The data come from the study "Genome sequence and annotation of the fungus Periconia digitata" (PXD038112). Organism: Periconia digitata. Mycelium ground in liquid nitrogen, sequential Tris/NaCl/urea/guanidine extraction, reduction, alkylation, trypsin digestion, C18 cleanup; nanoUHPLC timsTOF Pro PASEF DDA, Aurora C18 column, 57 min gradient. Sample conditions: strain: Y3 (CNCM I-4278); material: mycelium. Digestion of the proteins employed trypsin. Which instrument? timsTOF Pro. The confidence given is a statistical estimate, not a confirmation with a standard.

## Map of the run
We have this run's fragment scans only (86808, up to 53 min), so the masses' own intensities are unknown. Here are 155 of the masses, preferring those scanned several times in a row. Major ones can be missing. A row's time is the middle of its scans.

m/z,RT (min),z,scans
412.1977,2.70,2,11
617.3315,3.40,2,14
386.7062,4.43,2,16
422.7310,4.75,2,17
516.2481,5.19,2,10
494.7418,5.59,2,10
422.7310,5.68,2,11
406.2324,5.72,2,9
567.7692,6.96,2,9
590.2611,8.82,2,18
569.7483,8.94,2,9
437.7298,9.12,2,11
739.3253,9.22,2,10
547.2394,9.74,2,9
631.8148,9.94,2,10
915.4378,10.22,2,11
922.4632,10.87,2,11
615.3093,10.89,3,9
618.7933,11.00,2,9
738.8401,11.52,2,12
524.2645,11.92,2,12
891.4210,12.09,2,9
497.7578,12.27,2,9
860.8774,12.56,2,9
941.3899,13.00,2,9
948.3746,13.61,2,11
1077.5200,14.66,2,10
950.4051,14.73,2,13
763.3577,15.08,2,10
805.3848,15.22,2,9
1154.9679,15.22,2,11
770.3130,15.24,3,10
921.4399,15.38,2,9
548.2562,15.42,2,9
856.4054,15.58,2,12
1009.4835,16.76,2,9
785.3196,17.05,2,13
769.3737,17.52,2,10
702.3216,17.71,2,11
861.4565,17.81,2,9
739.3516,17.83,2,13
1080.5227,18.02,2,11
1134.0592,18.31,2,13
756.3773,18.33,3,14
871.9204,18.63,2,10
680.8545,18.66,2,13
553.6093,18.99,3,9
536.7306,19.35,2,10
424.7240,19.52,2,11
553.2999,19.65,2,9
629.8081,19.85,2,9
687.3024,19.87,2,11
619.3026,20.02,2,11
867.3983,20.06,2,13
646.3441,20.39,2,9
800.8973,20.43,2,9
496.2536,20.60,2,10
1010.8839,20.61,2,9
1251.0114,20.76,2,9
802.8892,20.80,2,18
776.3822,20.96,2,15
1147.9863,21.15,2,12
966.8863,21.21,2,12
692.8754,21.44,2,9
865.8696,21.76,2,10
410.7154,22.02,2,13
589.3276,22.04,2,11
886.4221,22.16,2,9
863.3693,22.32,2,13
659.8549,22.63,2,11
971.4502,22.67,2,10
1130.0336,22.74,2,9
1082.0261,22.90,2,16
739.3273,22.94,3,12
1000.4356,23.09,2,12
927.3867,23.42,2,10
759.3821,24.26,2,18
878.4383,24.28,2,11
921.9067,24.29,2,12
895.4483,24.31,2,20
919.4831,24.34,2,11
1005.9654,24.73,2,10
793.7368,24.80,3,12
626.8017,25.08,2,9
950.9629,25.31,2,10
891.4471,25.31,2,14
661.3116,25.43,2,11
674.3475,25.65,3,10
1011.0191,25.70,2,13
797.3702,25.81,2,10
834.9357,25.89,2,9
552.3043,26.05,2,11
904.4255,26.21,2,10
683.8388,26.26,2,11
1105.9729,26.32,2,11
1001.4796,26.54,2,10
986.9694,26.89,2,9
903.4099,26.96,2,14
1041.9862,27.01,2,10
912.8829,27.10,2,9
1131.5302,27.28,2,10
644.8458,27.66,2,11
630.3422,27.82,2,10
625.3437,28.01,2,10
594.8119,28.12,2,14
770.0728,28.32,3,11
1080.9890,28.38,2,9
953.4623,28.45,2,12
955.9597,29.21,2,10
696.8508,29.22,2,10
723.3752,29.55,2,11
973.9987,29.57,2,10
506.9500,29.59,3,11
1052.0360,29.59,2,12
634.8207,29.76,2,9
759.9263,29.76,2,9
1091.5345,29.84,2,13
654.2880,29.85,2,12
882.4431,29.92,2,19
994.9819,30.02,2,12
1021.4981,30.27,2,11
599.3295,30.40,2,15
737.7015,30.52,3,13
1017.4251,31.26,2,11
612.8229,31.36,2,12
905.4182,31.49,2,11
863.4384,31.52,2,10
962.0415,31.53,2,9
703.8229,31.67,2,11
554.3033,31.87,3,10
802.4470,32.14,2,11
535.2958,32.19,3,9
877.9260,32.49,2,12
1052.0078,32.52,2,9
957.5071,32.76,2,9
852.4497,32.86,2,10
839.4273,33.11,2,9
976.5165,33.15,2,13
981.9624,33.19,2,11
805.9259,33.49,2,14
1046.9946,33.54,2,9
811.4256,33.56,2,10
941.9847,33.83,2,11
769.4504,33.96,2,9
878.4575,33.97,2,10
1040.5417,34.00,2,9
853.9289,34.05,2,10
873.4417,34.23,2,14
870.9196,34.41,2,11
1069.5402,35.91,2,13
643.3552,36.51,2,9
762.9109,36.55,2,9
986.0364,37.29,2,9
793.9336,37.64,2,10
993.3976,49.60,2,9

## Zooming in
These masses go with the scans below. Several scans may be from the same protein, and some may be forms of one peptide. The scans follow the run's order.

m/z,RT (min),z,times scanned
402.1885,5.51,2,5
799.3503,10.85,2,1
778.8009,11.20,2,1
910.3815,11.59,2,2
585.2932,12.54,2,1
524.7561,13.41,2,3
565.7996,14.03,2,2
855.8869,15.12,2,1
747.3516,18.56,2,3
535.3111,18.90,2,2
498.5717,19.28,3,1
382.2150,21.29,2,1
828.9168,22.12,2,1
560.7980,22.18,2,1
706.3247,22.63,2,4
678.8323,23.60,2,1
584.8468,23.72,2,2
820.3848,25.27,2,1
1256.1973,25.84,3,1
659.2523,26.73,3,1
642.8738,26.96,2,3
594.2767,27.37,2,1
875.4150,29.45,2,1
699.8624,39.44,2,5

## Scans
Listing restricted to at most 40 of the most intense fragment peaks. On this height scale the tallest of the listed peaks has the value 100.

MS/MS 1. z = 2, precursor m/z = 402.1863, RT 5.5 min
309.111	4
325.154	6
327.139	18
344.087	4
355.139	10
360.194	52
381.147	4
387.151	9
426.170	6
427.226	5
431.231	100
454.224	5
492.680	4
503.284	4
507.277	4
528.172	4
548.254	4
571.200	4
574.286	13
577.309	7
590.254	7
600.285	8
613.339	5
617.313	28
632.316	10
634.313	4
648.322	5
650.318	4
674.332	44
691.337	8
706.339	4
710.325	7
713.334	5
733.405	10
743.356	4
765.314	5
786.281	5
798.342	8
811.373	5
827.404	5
Peaks accounted for:
  360.194 y3
  431.231 y4
  617.313 y5
  674.332 y6
  600.285 y5-NH3
  355.139 b3-H2O
  426.170 b4-H2O
Interpretation: EGWAGQR, probability 95%

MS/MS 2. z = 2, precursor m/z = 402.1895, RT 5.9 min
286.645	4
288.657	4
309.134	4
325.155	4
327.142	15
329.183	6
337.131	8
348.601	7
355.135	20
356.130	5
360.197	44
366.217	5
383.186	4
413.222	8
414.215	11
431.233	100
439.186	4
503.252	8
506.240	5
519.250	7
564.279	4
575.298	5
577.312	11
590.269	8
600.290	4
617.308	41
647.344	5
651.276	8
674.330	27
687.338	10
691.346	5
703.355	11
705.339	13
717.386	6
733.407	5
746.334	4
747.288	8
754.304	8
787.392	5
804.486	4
Same precursor as scan 1 and at about the same time. Recurring here: scan 1's y3, y4, y5 and y6.
Peaks accounted for:
  360.197 y3
  431.233 y4
  617.308 y5
  674.330 y6
  414.215 y4-NH3
  600.290 y5-NH3
  355.135 b3-H2O
Interpretation: EGWAGQR, probability 99%

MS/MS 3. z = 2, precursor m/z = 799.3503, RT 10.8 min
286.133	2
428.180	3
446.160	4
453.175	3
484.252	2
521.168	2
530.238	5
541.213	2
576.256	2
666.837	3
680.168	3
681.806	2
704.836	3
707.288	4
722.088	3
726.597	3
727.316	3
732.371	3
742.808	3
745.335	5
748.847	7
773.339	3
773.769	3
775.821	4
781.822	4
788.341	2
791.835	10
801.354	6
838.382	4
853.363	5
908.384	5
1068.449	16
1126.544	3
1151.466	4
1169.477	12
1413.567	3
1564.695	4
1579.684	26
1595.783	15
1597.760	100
Peaks accounted for:
  576.256 y5
  853.363 y7
  1068.449 y9
  1169.477 y10
  1413.567 y12
  707.288 y12²⁺
  742.808 y13²⁺
  530.238 b5
  745.335 b7
  908.384 b8
  1151.466 y10-H2O
  727.316 b7-H2O
Interpretation: LADETSQYNGENEK, probability 90%

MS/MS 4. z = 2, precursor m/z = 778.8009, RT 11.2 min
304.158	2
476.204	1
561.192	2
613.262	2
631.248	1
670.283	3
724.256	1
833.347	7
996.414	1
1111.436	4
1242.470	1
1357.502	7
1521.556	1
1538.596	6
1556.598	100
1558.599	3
Peaks accounted for:
  304.158 y2
  476.204 y4
  613.262 y5
  670.283 y6
  833.347 y7
  996.414 y8
  1111.436 y9
  1242.470 y10
  1357.502 y11
  561.192 b5
  724.256 b6
  1556.598 precursor
Interpretation: AQDMDYYGHGDER, probability 99%

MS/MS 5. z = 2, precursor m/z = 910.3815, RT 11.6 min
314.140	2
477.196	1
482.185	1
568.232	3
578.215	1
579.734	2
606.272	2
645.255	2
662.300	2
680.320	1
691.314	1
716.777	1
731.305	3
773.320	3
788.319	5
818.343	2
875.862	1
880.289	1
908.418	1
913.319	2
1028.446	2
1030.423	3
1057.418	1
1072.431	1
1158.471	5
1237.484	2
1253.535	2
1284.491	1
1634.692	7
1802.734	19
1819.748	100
Peaks accounted for:
  568.232 y4
  731.305 y5
  788.319 y6
  1030.423 y8
  1158.471 y9
  579.734 y9²⁺
  1634.692 y13
  314.140 b3
  662.300 b6
  645.255 b6-NH3
  773.320 b7-NH3
  1072.431 b10-NH3
  1819.748 precursor
Interpretation: GQQGQYQQNGYYDDR, probability 99%

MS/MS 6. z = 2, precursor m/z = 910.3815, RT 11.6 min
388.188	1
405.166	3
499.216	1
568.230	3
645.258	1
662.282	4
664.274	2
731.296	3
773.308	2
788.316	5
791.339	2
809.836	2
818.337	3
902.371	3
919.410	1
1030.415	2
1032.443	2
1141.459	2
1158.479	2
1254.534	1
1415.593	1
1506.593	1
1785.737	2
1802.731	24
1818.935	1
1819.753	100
Same precursor as scan 5 and at about the same time. Shared peaks include that scan's y4, y5, y6, y8 and y9.
Peaks accounted for:
  405.166 y3
  568.230 y4
  731.296 y5
  788.316 y6
  902.371 y7
  1030.415 y8
  1158.479 y9
  1506.593 y12
  499.216 b5
  662.282 b6
  1032.443 b9
  1415.593 b12
  1141.459 y9-NH3
  645.258 b6-NH3
  773.308 b7-NH3
  1819.753 precursor
Interpretation: GQQGQYQQNGYYDDR, probability 99%

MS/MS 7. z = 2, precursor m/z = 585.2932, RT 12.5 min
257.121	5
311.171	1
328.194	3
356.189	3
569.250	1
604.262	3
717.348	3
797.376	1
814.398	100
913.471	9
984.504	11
Peaks accounted for:
  604.262 y5
  717.348 y6
  814.398 y7
  913.471 y8
  984.504 y9
  257.121 b3
  356.189 b4
  797.376 y7-NH3
  328.194 a4
  569.250 internal-PINDE
Interpretation: GQAVPINDEAR, probability 99%

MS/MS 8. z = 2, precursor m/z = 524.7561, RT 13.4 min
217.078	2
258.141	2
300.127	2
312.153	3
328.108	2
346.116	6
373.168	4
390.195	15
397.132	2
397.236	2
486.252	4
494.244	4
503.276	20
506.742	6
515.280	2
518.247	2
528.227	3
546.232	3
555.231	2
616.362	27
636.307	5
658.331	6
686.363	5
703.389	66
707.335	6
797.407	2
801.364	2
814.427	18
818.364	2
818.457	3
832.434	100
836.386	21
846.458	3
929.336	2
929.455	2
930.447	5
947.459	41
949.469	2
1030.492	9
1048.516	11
Peaks accounted for:
  390.195 y3
  503.276 y4
  616.362 y5
  703.389 y6
  832.434 y7
  947.459 y8
  217.078 b2
  346.116 b3
  546.232 b5
  258.141 y2-H2O
  373.168 y3-NH3
  486.252 y4-NH3
  686.363 y6-NH3
  814.427 y7-H2O
  929.455 y8-H2O
  930.447 y8-NH3
  328.108 b3-H2O
  528.227 b5-H2O
Interpretation: TDESLINEK, probability 99%

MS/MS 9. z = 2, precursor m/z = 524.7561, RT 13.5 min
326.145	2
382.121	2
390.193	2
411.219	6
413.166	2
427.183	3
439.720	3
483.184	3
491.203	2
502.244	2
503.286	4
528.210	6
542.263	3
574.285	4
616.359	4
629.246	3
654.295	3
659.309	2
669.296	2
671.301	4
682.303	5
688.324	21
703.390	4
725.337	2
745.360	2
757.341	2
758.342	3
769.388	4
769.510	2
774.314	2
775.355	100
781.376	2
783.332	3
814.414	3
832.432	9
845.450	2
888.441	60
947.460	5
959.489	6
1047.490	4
Same precursor as scan 8 and at about the same time. The peaks in common include scan 8's y3, y5, y6, y7 and y8.
Peaks accounted for:
  390.193 y3
  616.359 y5
  703.390 y6
  832.432 y7
  947.460 y8
  814.414 y7-H2O
Interpretation: TDESLINEK, probability 90%

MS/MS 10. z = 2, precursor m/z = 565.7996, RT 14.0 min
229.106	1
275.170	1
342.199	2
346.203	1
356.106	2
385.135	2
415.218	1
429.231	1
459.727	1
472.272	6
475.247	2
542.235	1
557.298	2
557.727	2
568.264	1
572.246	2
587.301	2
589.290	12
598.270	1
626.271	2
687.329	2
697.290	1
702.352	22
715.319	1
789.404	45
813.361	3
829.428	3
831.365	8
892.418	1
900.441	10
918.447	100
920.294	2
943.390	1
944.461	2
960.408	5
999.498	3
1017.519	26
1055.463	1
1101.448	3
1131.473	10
Peaks accounted for:
  275.170 y3
  346.203 y4
  475.247 y5
  589.290 y6
  789.404 y8
  918.447 y9
  459.727 y9²⁺
  1017.519 y10
  342.199 b3
  429.231 b4
  900.441 y9-H2O
  999.498 y10-H2O
Interpretation: IVESINEAAGK, probability 99%

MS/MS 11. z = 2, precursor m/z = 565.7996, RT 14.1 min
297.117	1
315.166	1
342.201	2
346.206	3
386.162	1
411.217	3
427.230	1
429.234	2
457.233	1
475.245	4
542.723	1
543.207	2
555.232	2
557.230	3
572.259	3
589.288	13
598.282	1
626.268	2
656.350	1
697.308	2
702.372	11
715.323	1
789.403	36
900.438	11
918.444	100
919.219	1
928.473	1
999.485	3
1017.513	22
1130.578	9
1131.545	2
The same precursor as scan 10 and at about the same time. The peaks in common include that scan's b3, b4, y4, y5, y6, y8, y9 and y10.
Peaks accounted for:
  346.206 y4
  475.245 y5
  589.288 y6
  702.372 y7
  789.403 y8
  918.444 y9
  1017.513 y10
  342.201 b3
  429.234 b4
  656.350 b6
  457.233 y5-H2O
  572.259 y6-NH3
  900.438 y9-H2O
  411.217 b4-H2O
  315.166 internal-SIN
  386.162 internal-NEAA
Interpretation: IVESINEAAGK, probability 99%

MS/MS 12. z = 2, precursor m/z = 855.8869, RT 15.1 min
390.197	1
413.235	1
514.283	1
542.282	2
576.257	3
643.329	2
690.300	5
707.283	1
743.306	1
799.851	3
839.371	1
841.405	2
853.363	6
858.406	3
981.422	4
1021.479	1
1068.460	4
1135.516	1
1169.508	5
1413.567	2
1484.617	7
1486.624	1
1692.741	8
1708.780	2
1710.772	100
Compared with scan 3, the neutral mass is about 113.07 Da heavier. The peaks in common include that scan's y5, y7, y9, y12 and y12²⁺. Shifted by that mass: that scan's b7 to 858.406 (b8 here), b8 to 1021.479 (b9 here).
Peaks accounted for:
  390.197 y3
  576.257 y5
  690.300 y6
  853.363 y7
  981.422 y8
  1068.460 y9
  1169.508 y10
  1413.567 y12
  707.283 y12²⁺
  1484.617 y13
  413.235 b4
  542.282 b5
  643.329 b6
  858.406 b8
  1021.479 b9
  1135.516 b10
  841.405 b8-NH3
  514.283 a5
  1710.772 precursor
Interpretation: ILADETSQYNGENEK, probability 99%

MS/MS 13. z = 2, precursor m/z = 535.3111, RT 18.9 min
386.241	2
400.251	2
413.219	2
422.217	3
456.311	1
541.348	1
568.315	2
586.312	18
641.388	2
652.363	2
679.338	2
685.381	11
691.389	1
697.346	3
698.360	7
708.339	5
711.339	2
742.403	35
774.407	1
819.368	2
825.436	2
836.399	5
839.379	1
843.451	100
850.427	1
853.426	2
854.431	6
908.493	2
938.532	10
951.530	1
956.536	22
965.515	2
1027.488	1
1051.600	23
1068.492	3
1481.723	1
Peaks accounted for:
  400.251 y4
  586.312 y6
  685.381 y7
  742.403 y8
  843.451 y9
  956.536 y10
  825.436 y9-H2O
  413.219 y9-H2O²⁺
  938.532 y10-H2O
  652.363 b7-H2O
Interpretation: ILTGVGEGPVK, probability 99%

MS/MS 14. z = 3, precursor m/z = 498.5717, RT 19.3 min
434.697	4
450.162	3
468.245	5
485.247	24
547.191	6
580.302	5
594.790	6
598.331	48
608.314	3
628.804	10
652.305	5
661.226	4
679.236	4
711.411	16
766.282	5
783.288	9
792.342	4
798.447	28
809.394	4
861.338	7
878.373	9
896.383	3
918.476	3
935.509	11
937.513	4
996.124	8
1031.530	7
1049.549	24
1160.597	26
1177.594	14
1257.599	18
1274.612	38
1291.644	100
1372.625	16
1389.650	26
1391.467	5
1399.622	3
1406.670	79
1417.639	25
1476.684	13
Peaks accounted for:
  485.247 y3
  598.331 y4
  711.411 y5
  798.447 y6
  935.509 y7
  1049.549 y8
  1177.594 y9
  1291.644 y10
  1406.670 y11
  783.288 b7
  896.383 b8
  918.476 y7-NH3
  1031.530 y8-H2O
  1160.597 y9-NH3
  580.302 y9-H2O²⁺
  1274.612 y10-NH3
  1389.650 y11-NH3
  679.236 b6-NH3
  766.282 b7-NH3
  878.373 b8-H2O
Interpretation: SDNQNHSIIFYR, probability 99%

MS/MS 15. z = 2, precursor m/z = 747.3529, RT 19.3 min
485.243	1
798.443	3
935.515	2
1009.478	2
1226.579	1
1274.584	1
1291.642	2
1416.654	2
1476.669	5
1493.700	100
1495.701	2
Same neutral mass as scan 14, at another charge and at about the same time. Shared peaks include scan 14's y3, y6, y7 and y10.
Peaks accounted for:
  485.243 y3
  798.443 y6
  935.515 y7
  1291.642 y10
  1009.478 b9
  1493.700 precursor
Interpretation: SDNQNHSIIFYR, probability 90%

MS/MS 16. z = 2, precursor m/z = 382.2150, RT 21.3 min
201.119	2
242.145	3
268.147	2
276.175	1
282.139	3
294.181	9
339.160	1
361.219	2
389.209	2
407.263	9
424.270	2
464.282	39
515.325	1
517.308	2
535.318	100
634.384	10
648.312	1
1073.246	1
Peaks accounted for:
  294.181 y2
  407.263 y3
  464.282 y4
  535.318 y5
  634.384 y6
  282.139 b3-H2O
  339.160 b4-H2O
  201.119 a2
  242.145 internal-AGL
Interpretation: EVAGLFK, probability 99%

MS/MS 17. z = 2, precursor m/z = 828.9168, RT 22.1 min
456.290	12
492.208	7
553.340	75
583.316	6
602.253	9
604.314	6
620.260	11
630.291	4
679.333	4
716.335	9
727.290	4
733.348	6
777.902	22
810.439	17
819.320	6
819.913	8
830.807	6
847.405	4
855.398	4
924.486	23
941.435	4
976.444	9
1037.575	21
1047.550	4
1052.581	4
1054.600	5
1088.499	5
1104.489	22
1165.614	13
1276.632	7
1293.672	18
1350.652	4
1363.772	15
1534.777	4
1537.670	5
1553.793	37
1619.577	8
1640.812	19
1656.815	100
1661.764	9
Peaks accounted for:
  456.290 y4
  553.340 y5
  810.439 y7
  924.486 y8
  1037.575 y9
  1165.614 y10
  583.316 y10²⁺
  1293.672 y11
  492.208 b4
  620.260 b5
  733.348 b6
  847.405 b7
  1104.489 b9
  1276.632 y11-NH3
  602.253 b5-H2O
  716.335 b6-NH3
  819.913 precursor-H2O²⁺
  1656.815 precursor
Interpretation: EYAQQLNQEPPLAR, probability 99%

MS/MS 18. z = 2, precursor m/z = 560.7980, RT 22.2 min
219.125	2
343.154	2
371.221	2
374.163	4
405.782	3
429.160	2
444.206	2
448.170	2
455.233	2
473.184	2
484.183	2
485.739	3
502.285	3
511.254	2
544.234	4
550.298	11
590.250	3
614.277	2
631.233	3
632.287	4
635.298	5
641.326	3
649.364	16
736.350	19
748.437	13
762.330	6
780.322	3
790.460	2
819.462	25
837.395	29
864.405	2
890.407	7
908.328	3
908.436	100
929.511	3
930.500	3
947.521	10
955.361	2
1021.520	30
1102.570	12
Peaks accounted for:
  635.298 y5
  736.350 y6
  837.395 y7
  908.436 y8
  1021.520 y9
  511.254 y9²⁺
  371.221 y3-H2O
Interpretation: VLATTDMEIK, probability 99%

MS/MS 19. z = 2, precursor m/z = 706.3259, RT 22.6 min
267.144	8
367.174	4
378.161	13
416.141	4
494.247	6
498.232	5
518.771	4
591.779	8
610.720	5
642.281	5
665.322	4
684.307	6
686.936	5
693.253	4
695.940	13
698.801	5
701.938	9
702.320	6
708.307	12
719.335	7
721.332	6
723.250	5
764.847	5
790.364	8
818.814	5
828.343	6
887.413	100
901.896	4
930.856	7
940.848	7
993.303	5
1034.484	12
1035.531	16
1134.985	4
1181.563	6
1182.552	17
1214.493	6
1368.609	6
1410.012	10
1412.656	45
Peaks accounted for:
  719.335 y6
  790.364 y7
  887.413 y8
  1034.484 y9
  1181.563 y10
  378.161 b3
Interpretation: TEFFPAQSEAER, probability 90%

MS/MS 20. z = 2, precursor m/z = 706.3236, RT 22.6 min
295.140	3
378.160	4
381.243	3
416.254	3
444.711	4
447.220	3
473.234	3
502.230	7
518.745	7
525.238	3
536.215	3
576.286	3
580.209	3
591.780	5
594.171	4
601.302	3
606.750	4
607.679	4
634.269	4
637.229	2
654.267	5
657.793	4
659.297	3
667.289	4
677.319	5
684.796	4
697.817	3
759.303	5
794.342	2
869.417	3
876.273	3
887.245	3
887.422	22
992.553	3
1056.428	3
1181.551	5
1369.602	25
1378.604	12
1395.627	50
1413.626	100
The same precursor as scan 19 and at about the same time. Shared peaks include scan 19's b3, y8 and y10.
Peaks accounted for:
  887.422 y8
  1181.551 y10
  378.160 b3
  525.238 b4
  869.417 y8-H2O
  697.817 precursor-NH3²⁺
Interpretation: TEFFPAQSEAER, probability 90%

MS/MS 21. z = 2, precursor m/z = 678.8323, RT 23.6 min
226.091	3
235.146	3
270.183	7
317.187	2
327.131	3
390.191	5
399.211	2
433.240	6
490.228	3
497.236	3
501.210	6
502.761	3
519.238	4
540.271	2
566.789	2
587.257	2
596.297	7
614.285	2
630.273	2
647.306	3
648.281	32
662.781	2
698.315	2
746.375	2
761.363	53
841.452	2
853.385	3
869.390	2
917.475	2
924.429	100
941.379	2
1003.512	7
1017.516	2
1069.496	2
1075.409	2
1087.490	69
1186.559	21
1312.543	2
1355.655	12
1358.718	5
Peaks accounted for:
  390.191 y3
  519.238 y4
  648.281 y5
  761.363 y6
  924.429 y7
  1087.490 y8
  1186.559 y9
  270.183 b3
  433.240 b4
  596.297 b5
  630.273 y5-H2O
  327.131 internal-YY
Interpretation: AVVYYLEENEK, probability 99%

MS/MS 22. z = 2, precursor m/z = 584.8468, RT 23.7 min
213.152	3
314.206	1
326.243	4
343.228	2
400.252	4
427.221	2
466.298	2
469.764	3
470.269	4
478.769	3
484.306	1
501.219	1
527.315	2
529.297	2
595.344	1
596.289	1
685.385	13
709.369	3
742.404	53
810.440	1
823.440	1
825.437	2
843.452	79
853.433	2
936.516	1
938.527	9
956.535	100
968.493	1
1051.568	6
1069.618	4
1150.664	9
Compared with scan 13, the neutral mass is about 99.07 Da heavier. Shared peaks include scan 13's y4, y7, y8, y9 and y10.
Peaks accounted for:
  343.228 y3
  400.252 y4
  529.297 y5
  685.385 y7
  742.404 y8
  843.452 y9
  956.535 y10
  478.769 y10²⁺
  1069.618 y11
  326.243 b3
  484.306 b5
  825.437 y9-H2O
  938.527 y10-H2O
  469.764 y10-H2O²⁺
  466.298 b5-H2O
Interpretation: VILTGVGEGPVK, probability 99%

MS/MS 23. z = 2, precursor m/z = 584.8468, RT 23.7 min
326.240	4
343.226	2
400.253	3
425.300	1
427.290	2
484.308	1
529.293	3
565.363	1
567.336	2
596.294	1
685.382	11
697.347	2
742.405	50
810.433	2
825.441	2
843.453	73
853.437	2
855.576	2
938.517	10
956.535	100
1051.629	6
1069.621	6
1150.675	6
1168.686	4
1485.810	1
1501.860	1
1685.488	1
Same precursor as scan 22 and at about the same time. Shared peaks include scan 22's y3, y4, y5, y7, y8, y9, y10 and y11.
Peaks accounted for:
  343.226 y3
  400.253 y4
  529.293 y5
  685.382 y7
  742.405 y8
  843.453 y9
  956.535 y10
  1069.621 y11
  326.240 b3
  427.290 b4
  484.308 b5
  825.441 y9-H2O
  938.517 y10-H2O
  565.363 b6-H2O
  1168.686 precursor
Interpretation: VILTGVGEGPVK, probability 99%

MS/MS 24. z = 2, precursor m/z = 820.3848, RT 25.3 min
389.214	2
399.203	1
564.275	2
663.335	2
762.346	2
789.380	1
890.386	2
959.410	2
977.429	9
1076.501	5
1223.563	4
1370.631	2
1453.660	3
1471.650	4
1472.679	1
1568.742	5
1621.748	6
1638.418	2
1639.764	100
Peaks accounted for:
  762.346 y6
  890.386 y7
  977.429 y8
  1076.501 y9
  1223.563 y10
  1370.631 y11
  1568.742 y13
  564.275 b5
  959.410 y8-H2O
  1453.660 y12-H2O
  399.203 b4-H2O
  1639.764 precursor
Interpretation: APTFFVSQEDHSFK, probability 99%

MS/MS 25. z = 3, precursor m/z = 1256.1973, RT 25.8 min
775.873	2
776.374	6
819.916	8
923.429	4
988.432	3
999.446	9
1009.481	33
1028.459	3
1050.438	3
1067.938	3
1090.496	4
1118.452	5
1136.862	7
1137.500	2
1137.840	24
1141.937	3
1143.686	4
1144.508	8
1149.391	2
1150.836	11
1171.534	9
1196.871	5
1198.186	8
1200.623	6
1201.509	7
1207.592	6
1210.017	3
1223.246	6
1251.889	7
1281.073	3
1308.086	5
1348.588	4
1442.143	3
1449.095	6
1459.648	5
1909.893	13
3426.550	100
Peaks accounted for: none
Interpretation: unidentified

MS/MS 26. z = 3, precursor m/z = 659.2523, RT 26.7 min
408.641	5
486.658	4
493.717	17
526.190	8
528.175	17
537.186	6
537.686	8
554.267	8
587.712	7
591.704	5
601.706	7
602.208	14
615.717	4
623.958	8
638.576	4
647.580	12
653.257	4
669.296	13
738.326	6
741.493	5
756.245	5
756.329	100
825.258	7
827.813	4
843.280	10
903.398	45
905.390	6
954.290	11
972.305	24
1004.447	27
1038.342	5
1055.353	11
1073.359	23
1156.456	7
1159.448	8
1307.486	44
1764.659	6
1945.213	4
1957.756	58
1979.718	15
Peaks accounted for:
  554.267 y4
  669.296 y5
  756.329 y6
  903.398 y7
  1004.447 y8
  526.190 b5
  756.245 b7
  843.280 b8
  972.305 b9
  486.658 b9²⁺
  1073.359 b10
  537.186 b10²⁺
  1307.486 b12
  738.326 y6-H2O
  493.717 y8-H2O²⁺
  1764.659 y15-NH3
  825.258 b8-H2O
  954.290 b9-H2O
  1055.353 b10-H2O
  528.175 b10-H2O²⁺
  601.706 b11-H2O²⁺
  653.257 precursor-H2O³⁺
Interpretation: GHDSEDDSETFSDFTMR, probability 99%

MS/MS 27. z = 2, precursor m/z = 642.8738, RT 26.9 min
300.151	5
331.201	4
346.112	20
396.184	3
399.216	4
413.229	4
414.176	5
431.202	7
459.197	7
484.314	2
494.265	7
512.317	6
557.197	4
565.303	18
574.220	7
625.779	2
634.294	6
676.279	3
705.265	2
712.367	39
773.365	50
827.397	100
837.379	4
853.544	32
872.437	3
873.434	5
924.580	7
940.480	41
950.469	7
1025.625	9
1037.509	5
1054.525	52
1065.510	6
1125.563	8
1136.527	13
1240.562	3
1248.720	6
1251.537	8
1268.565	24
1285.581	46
Peaks accounted for:
  853.544 y8
  924.580 y9
  1025.625 y10
Interpretation: ASTTAPVNIAVIK, probability 90%

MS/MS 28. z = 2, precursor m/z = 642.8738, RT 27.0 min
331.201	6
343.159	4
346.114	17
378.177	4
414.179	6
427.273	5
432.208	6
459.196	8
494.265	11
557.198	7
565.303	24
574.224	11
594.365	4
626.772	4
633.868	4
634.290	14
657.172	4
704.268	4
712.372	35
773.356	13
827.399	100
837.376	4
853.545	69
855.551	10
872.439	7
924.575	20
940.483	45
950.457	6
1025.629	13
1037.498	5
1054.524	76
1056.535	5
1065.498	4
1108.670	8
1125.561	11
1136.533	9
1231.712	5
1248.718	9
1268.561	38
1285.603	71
Same precursor as scan 27 and at about the same time. The peaks in common include scan 27's y8, y9 and y10.
Peaks accounted for:
  853.545 y8
  427.273 y8²⁺
  924.575 y9
  1025.629 y10
  432.208 b5
  1108.670 y11-H2O
  343.159 b4-H2O
  633.868 precursor-H2O²⁺
Interpretation: ASTTAPVNIAVIK, probability 90%

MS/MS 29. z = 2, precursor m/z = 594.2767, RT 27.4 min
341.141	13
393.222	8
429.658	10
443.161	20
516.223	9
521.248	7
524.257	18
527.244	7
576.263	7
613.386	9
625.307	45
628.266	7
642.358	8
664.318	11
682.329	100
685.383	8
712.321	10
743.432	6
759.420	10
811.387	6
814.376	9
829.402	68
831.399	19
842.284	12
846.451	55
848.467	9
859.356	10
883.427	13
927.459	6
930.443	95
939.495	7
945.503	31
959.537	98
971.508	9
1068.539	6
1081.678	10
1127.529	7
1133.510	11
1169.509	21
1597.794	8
Peaks accounted for:
  393.222 y3
  524.257 y4
  625.307 y5
  682.329 y6
  829.402 y7
  930.443 y8
  664.318 y6-H2O
  811.387 y7-H2O
  341.141 b3-H2O
Interpretation: EQTFGTMFAR, probability 99%

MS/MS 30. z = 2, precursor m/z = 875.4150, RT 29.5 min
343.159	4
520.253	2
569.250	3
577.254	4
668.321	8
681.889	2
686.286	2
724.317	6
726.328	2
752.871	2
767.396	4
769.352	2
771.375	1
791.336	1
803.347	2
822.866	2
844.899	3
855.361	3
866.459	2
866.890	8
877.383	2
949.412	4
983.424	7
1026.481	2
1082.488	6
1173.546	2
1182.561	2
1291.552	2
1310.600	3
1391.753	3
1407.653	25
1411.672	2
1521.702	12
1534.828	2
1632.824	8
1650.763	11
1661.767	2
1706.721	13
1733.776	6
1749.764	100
Peaks accounted for:
  577.254 y6
  724.317 y7
  855.361 y8
  983.424 y9
  1082.488 y10
  1310.600 y12
  1407.653 y13
  1521.702 y14
  1650.763 y15
  343.159 b3
  569.250 b5
  668.321 b6
  767.396 b7
  1026.481 b9
  1173.546 b10
  866.890 precursor-NH3²⁺
Interpretation: VENPEVVQMFGGNSDK, probability 90%

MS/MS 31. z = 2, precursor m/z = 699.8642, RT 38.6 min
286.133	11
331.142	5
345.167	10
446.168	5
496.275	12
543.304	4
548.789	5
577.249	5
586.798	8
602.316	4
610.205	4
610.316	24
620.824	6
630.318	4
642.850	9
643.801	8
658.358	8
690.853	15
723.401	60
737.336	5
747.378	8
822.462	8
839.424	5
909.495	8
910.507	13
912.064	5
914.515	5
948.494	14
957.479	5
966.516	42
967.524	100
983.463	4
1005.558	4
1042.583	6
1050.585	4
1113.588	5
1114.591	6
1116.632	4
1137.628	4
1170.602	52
Peaks accounted for:
  496.275 y4
  610.316 y5
  723.401 y6
  822.462 y7
  909.495 y8
  966.516 y9
  1113.588 y10
  1170.602 y11
  286.133 b3
  577.249 b6
  948.494 y9-H2O
  548.789 y10-NH3²⁺
  690.853 precursor-H2O²⁺
  1114.591 y10 isotope
Interpretation: DLGFGSVLNFTTK, probability 99%

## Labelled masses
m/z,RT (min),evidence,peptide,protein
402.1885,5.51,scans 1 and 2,EGWAGQR,Diphosphomevalonate decarboxylase (A0A9W4UPK1)
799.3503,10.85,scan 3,LADETSQYNGENEK,"1,3-beta-glucan synthase (A0A9W4XSC3)"
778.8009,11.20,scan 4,AQDMDYYGHGDER,"1,3-beta-glucan synthase (A0A9W4XSC3)"
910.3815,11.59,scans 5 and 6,GQQGQYQQNGYYDDR,"1,3-beta-glucan synthase (A0A9W4XSC3)"
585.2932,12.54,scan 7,GQAVPINDEAR,Diphosphomevalonate decarboxylase (A0A9W4UPK1)
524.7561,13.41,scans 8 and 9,TDESLINEK,Diphosphomevalonate decarboxylase (A0A9W4UPK1)
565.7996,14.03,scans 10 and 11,IVESINEAAGK,Diphosphomevalonate decarboxylase (A0A9W4UPK1)
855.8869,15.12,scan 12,ILADETSQYNGENEK,"1,3-beta-glucan synthase (A0A9W4XSC3)"
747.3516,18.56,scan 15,SDNQNHSIIFYR,"1,3-beta-glucan synthase (A0A9W4XSC3)"
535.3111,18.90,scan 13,ILTGVGEGPVK,Diphosphomevalonate decarboxylase (A0A9W4UPK1)
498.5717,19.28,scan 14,SDNQNHSIIFYR,"1,3-beta-glucan synthase (A0A9W4XSC3)"
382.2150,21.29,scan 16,EVAGLFK,Diphosphomevalonate decarboxylase (A0A9W4UPK1)
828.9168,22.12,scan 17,EYAQQLNQEPPLAR,"1,3-beta-glucan synthase (A0A9W4XSC3)"
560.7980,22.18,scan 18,VLATTDMEIK,"1,3-beta-glucan synthase (A0A9W4XSC3)"
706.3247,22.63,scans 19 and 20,TEFFPAQSEAER,"1,3-beta-glucan synthase (A0A9W4XSC3)"
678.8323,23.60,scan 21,AVVYYLEENEK,Diphosphomevalonate decarboxylase (A0A9W4UPK1)
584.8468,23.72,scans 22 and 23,VILTGVGEGPVK,Diphosphomevalonate decarboxylase (A0A9W4UPK1)
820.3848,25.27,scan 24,APTFFVSQEDHSFK,"1,3-beta-glucan synthase (A0A9W4XSC3)"
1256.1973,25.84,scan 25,unlabelled,-
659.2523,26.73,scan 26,GHDSEDDSETFSDFTMR,"1,3-beta-glucan synthase (A0A9W4XSC3)"
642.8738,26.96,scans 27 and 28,ASTTAPVNIAVIK,Diphosphomevalonate decarboxylase (A0A9W4UPK1)
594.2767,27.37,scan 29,EQTFGTMFAR,"1,3-beta-glucan synthase (A0A9W4XSC3)"
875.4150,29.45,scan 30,VENPEVVQMFGGNSDK,"1,3-beta-glucan synthase (A0A9W4XSC3)"
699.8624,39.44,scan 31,DLGFGSVLNFTTK,"1,3-beta-glucan synthase (A0A9W4XSC3)"

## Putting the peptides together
- Scans 1, 2, 7, 8, 9, 10, 11, 13, 16, 21, 22, 23, 27 and 28: 9 peptides of Diphosphomevalonate decarboxylase (PDIGIT_LOCUS11782, A0A9W4UPK1). These scans cover residues 7-19, 286-296, 309-326, 333-350 and 371-391 of its 399 residues.
- Scans 3, 4, 5, 6, 12, 14, 15, 17, 18, 19, 20, 24, 26, 29, 30 and 31: 13 peptides of 1,3-beta-glucan synthase (PDIGIT_LOCUS12006, A0A9W4XSC3). These scans cover residues 57-71, 104-120, 126-138, 516-529, 773-782, 831-856, 932-946, 1008-1023, 1121-1132, 1208-1217 and 1284-1296 of its 1941 residues.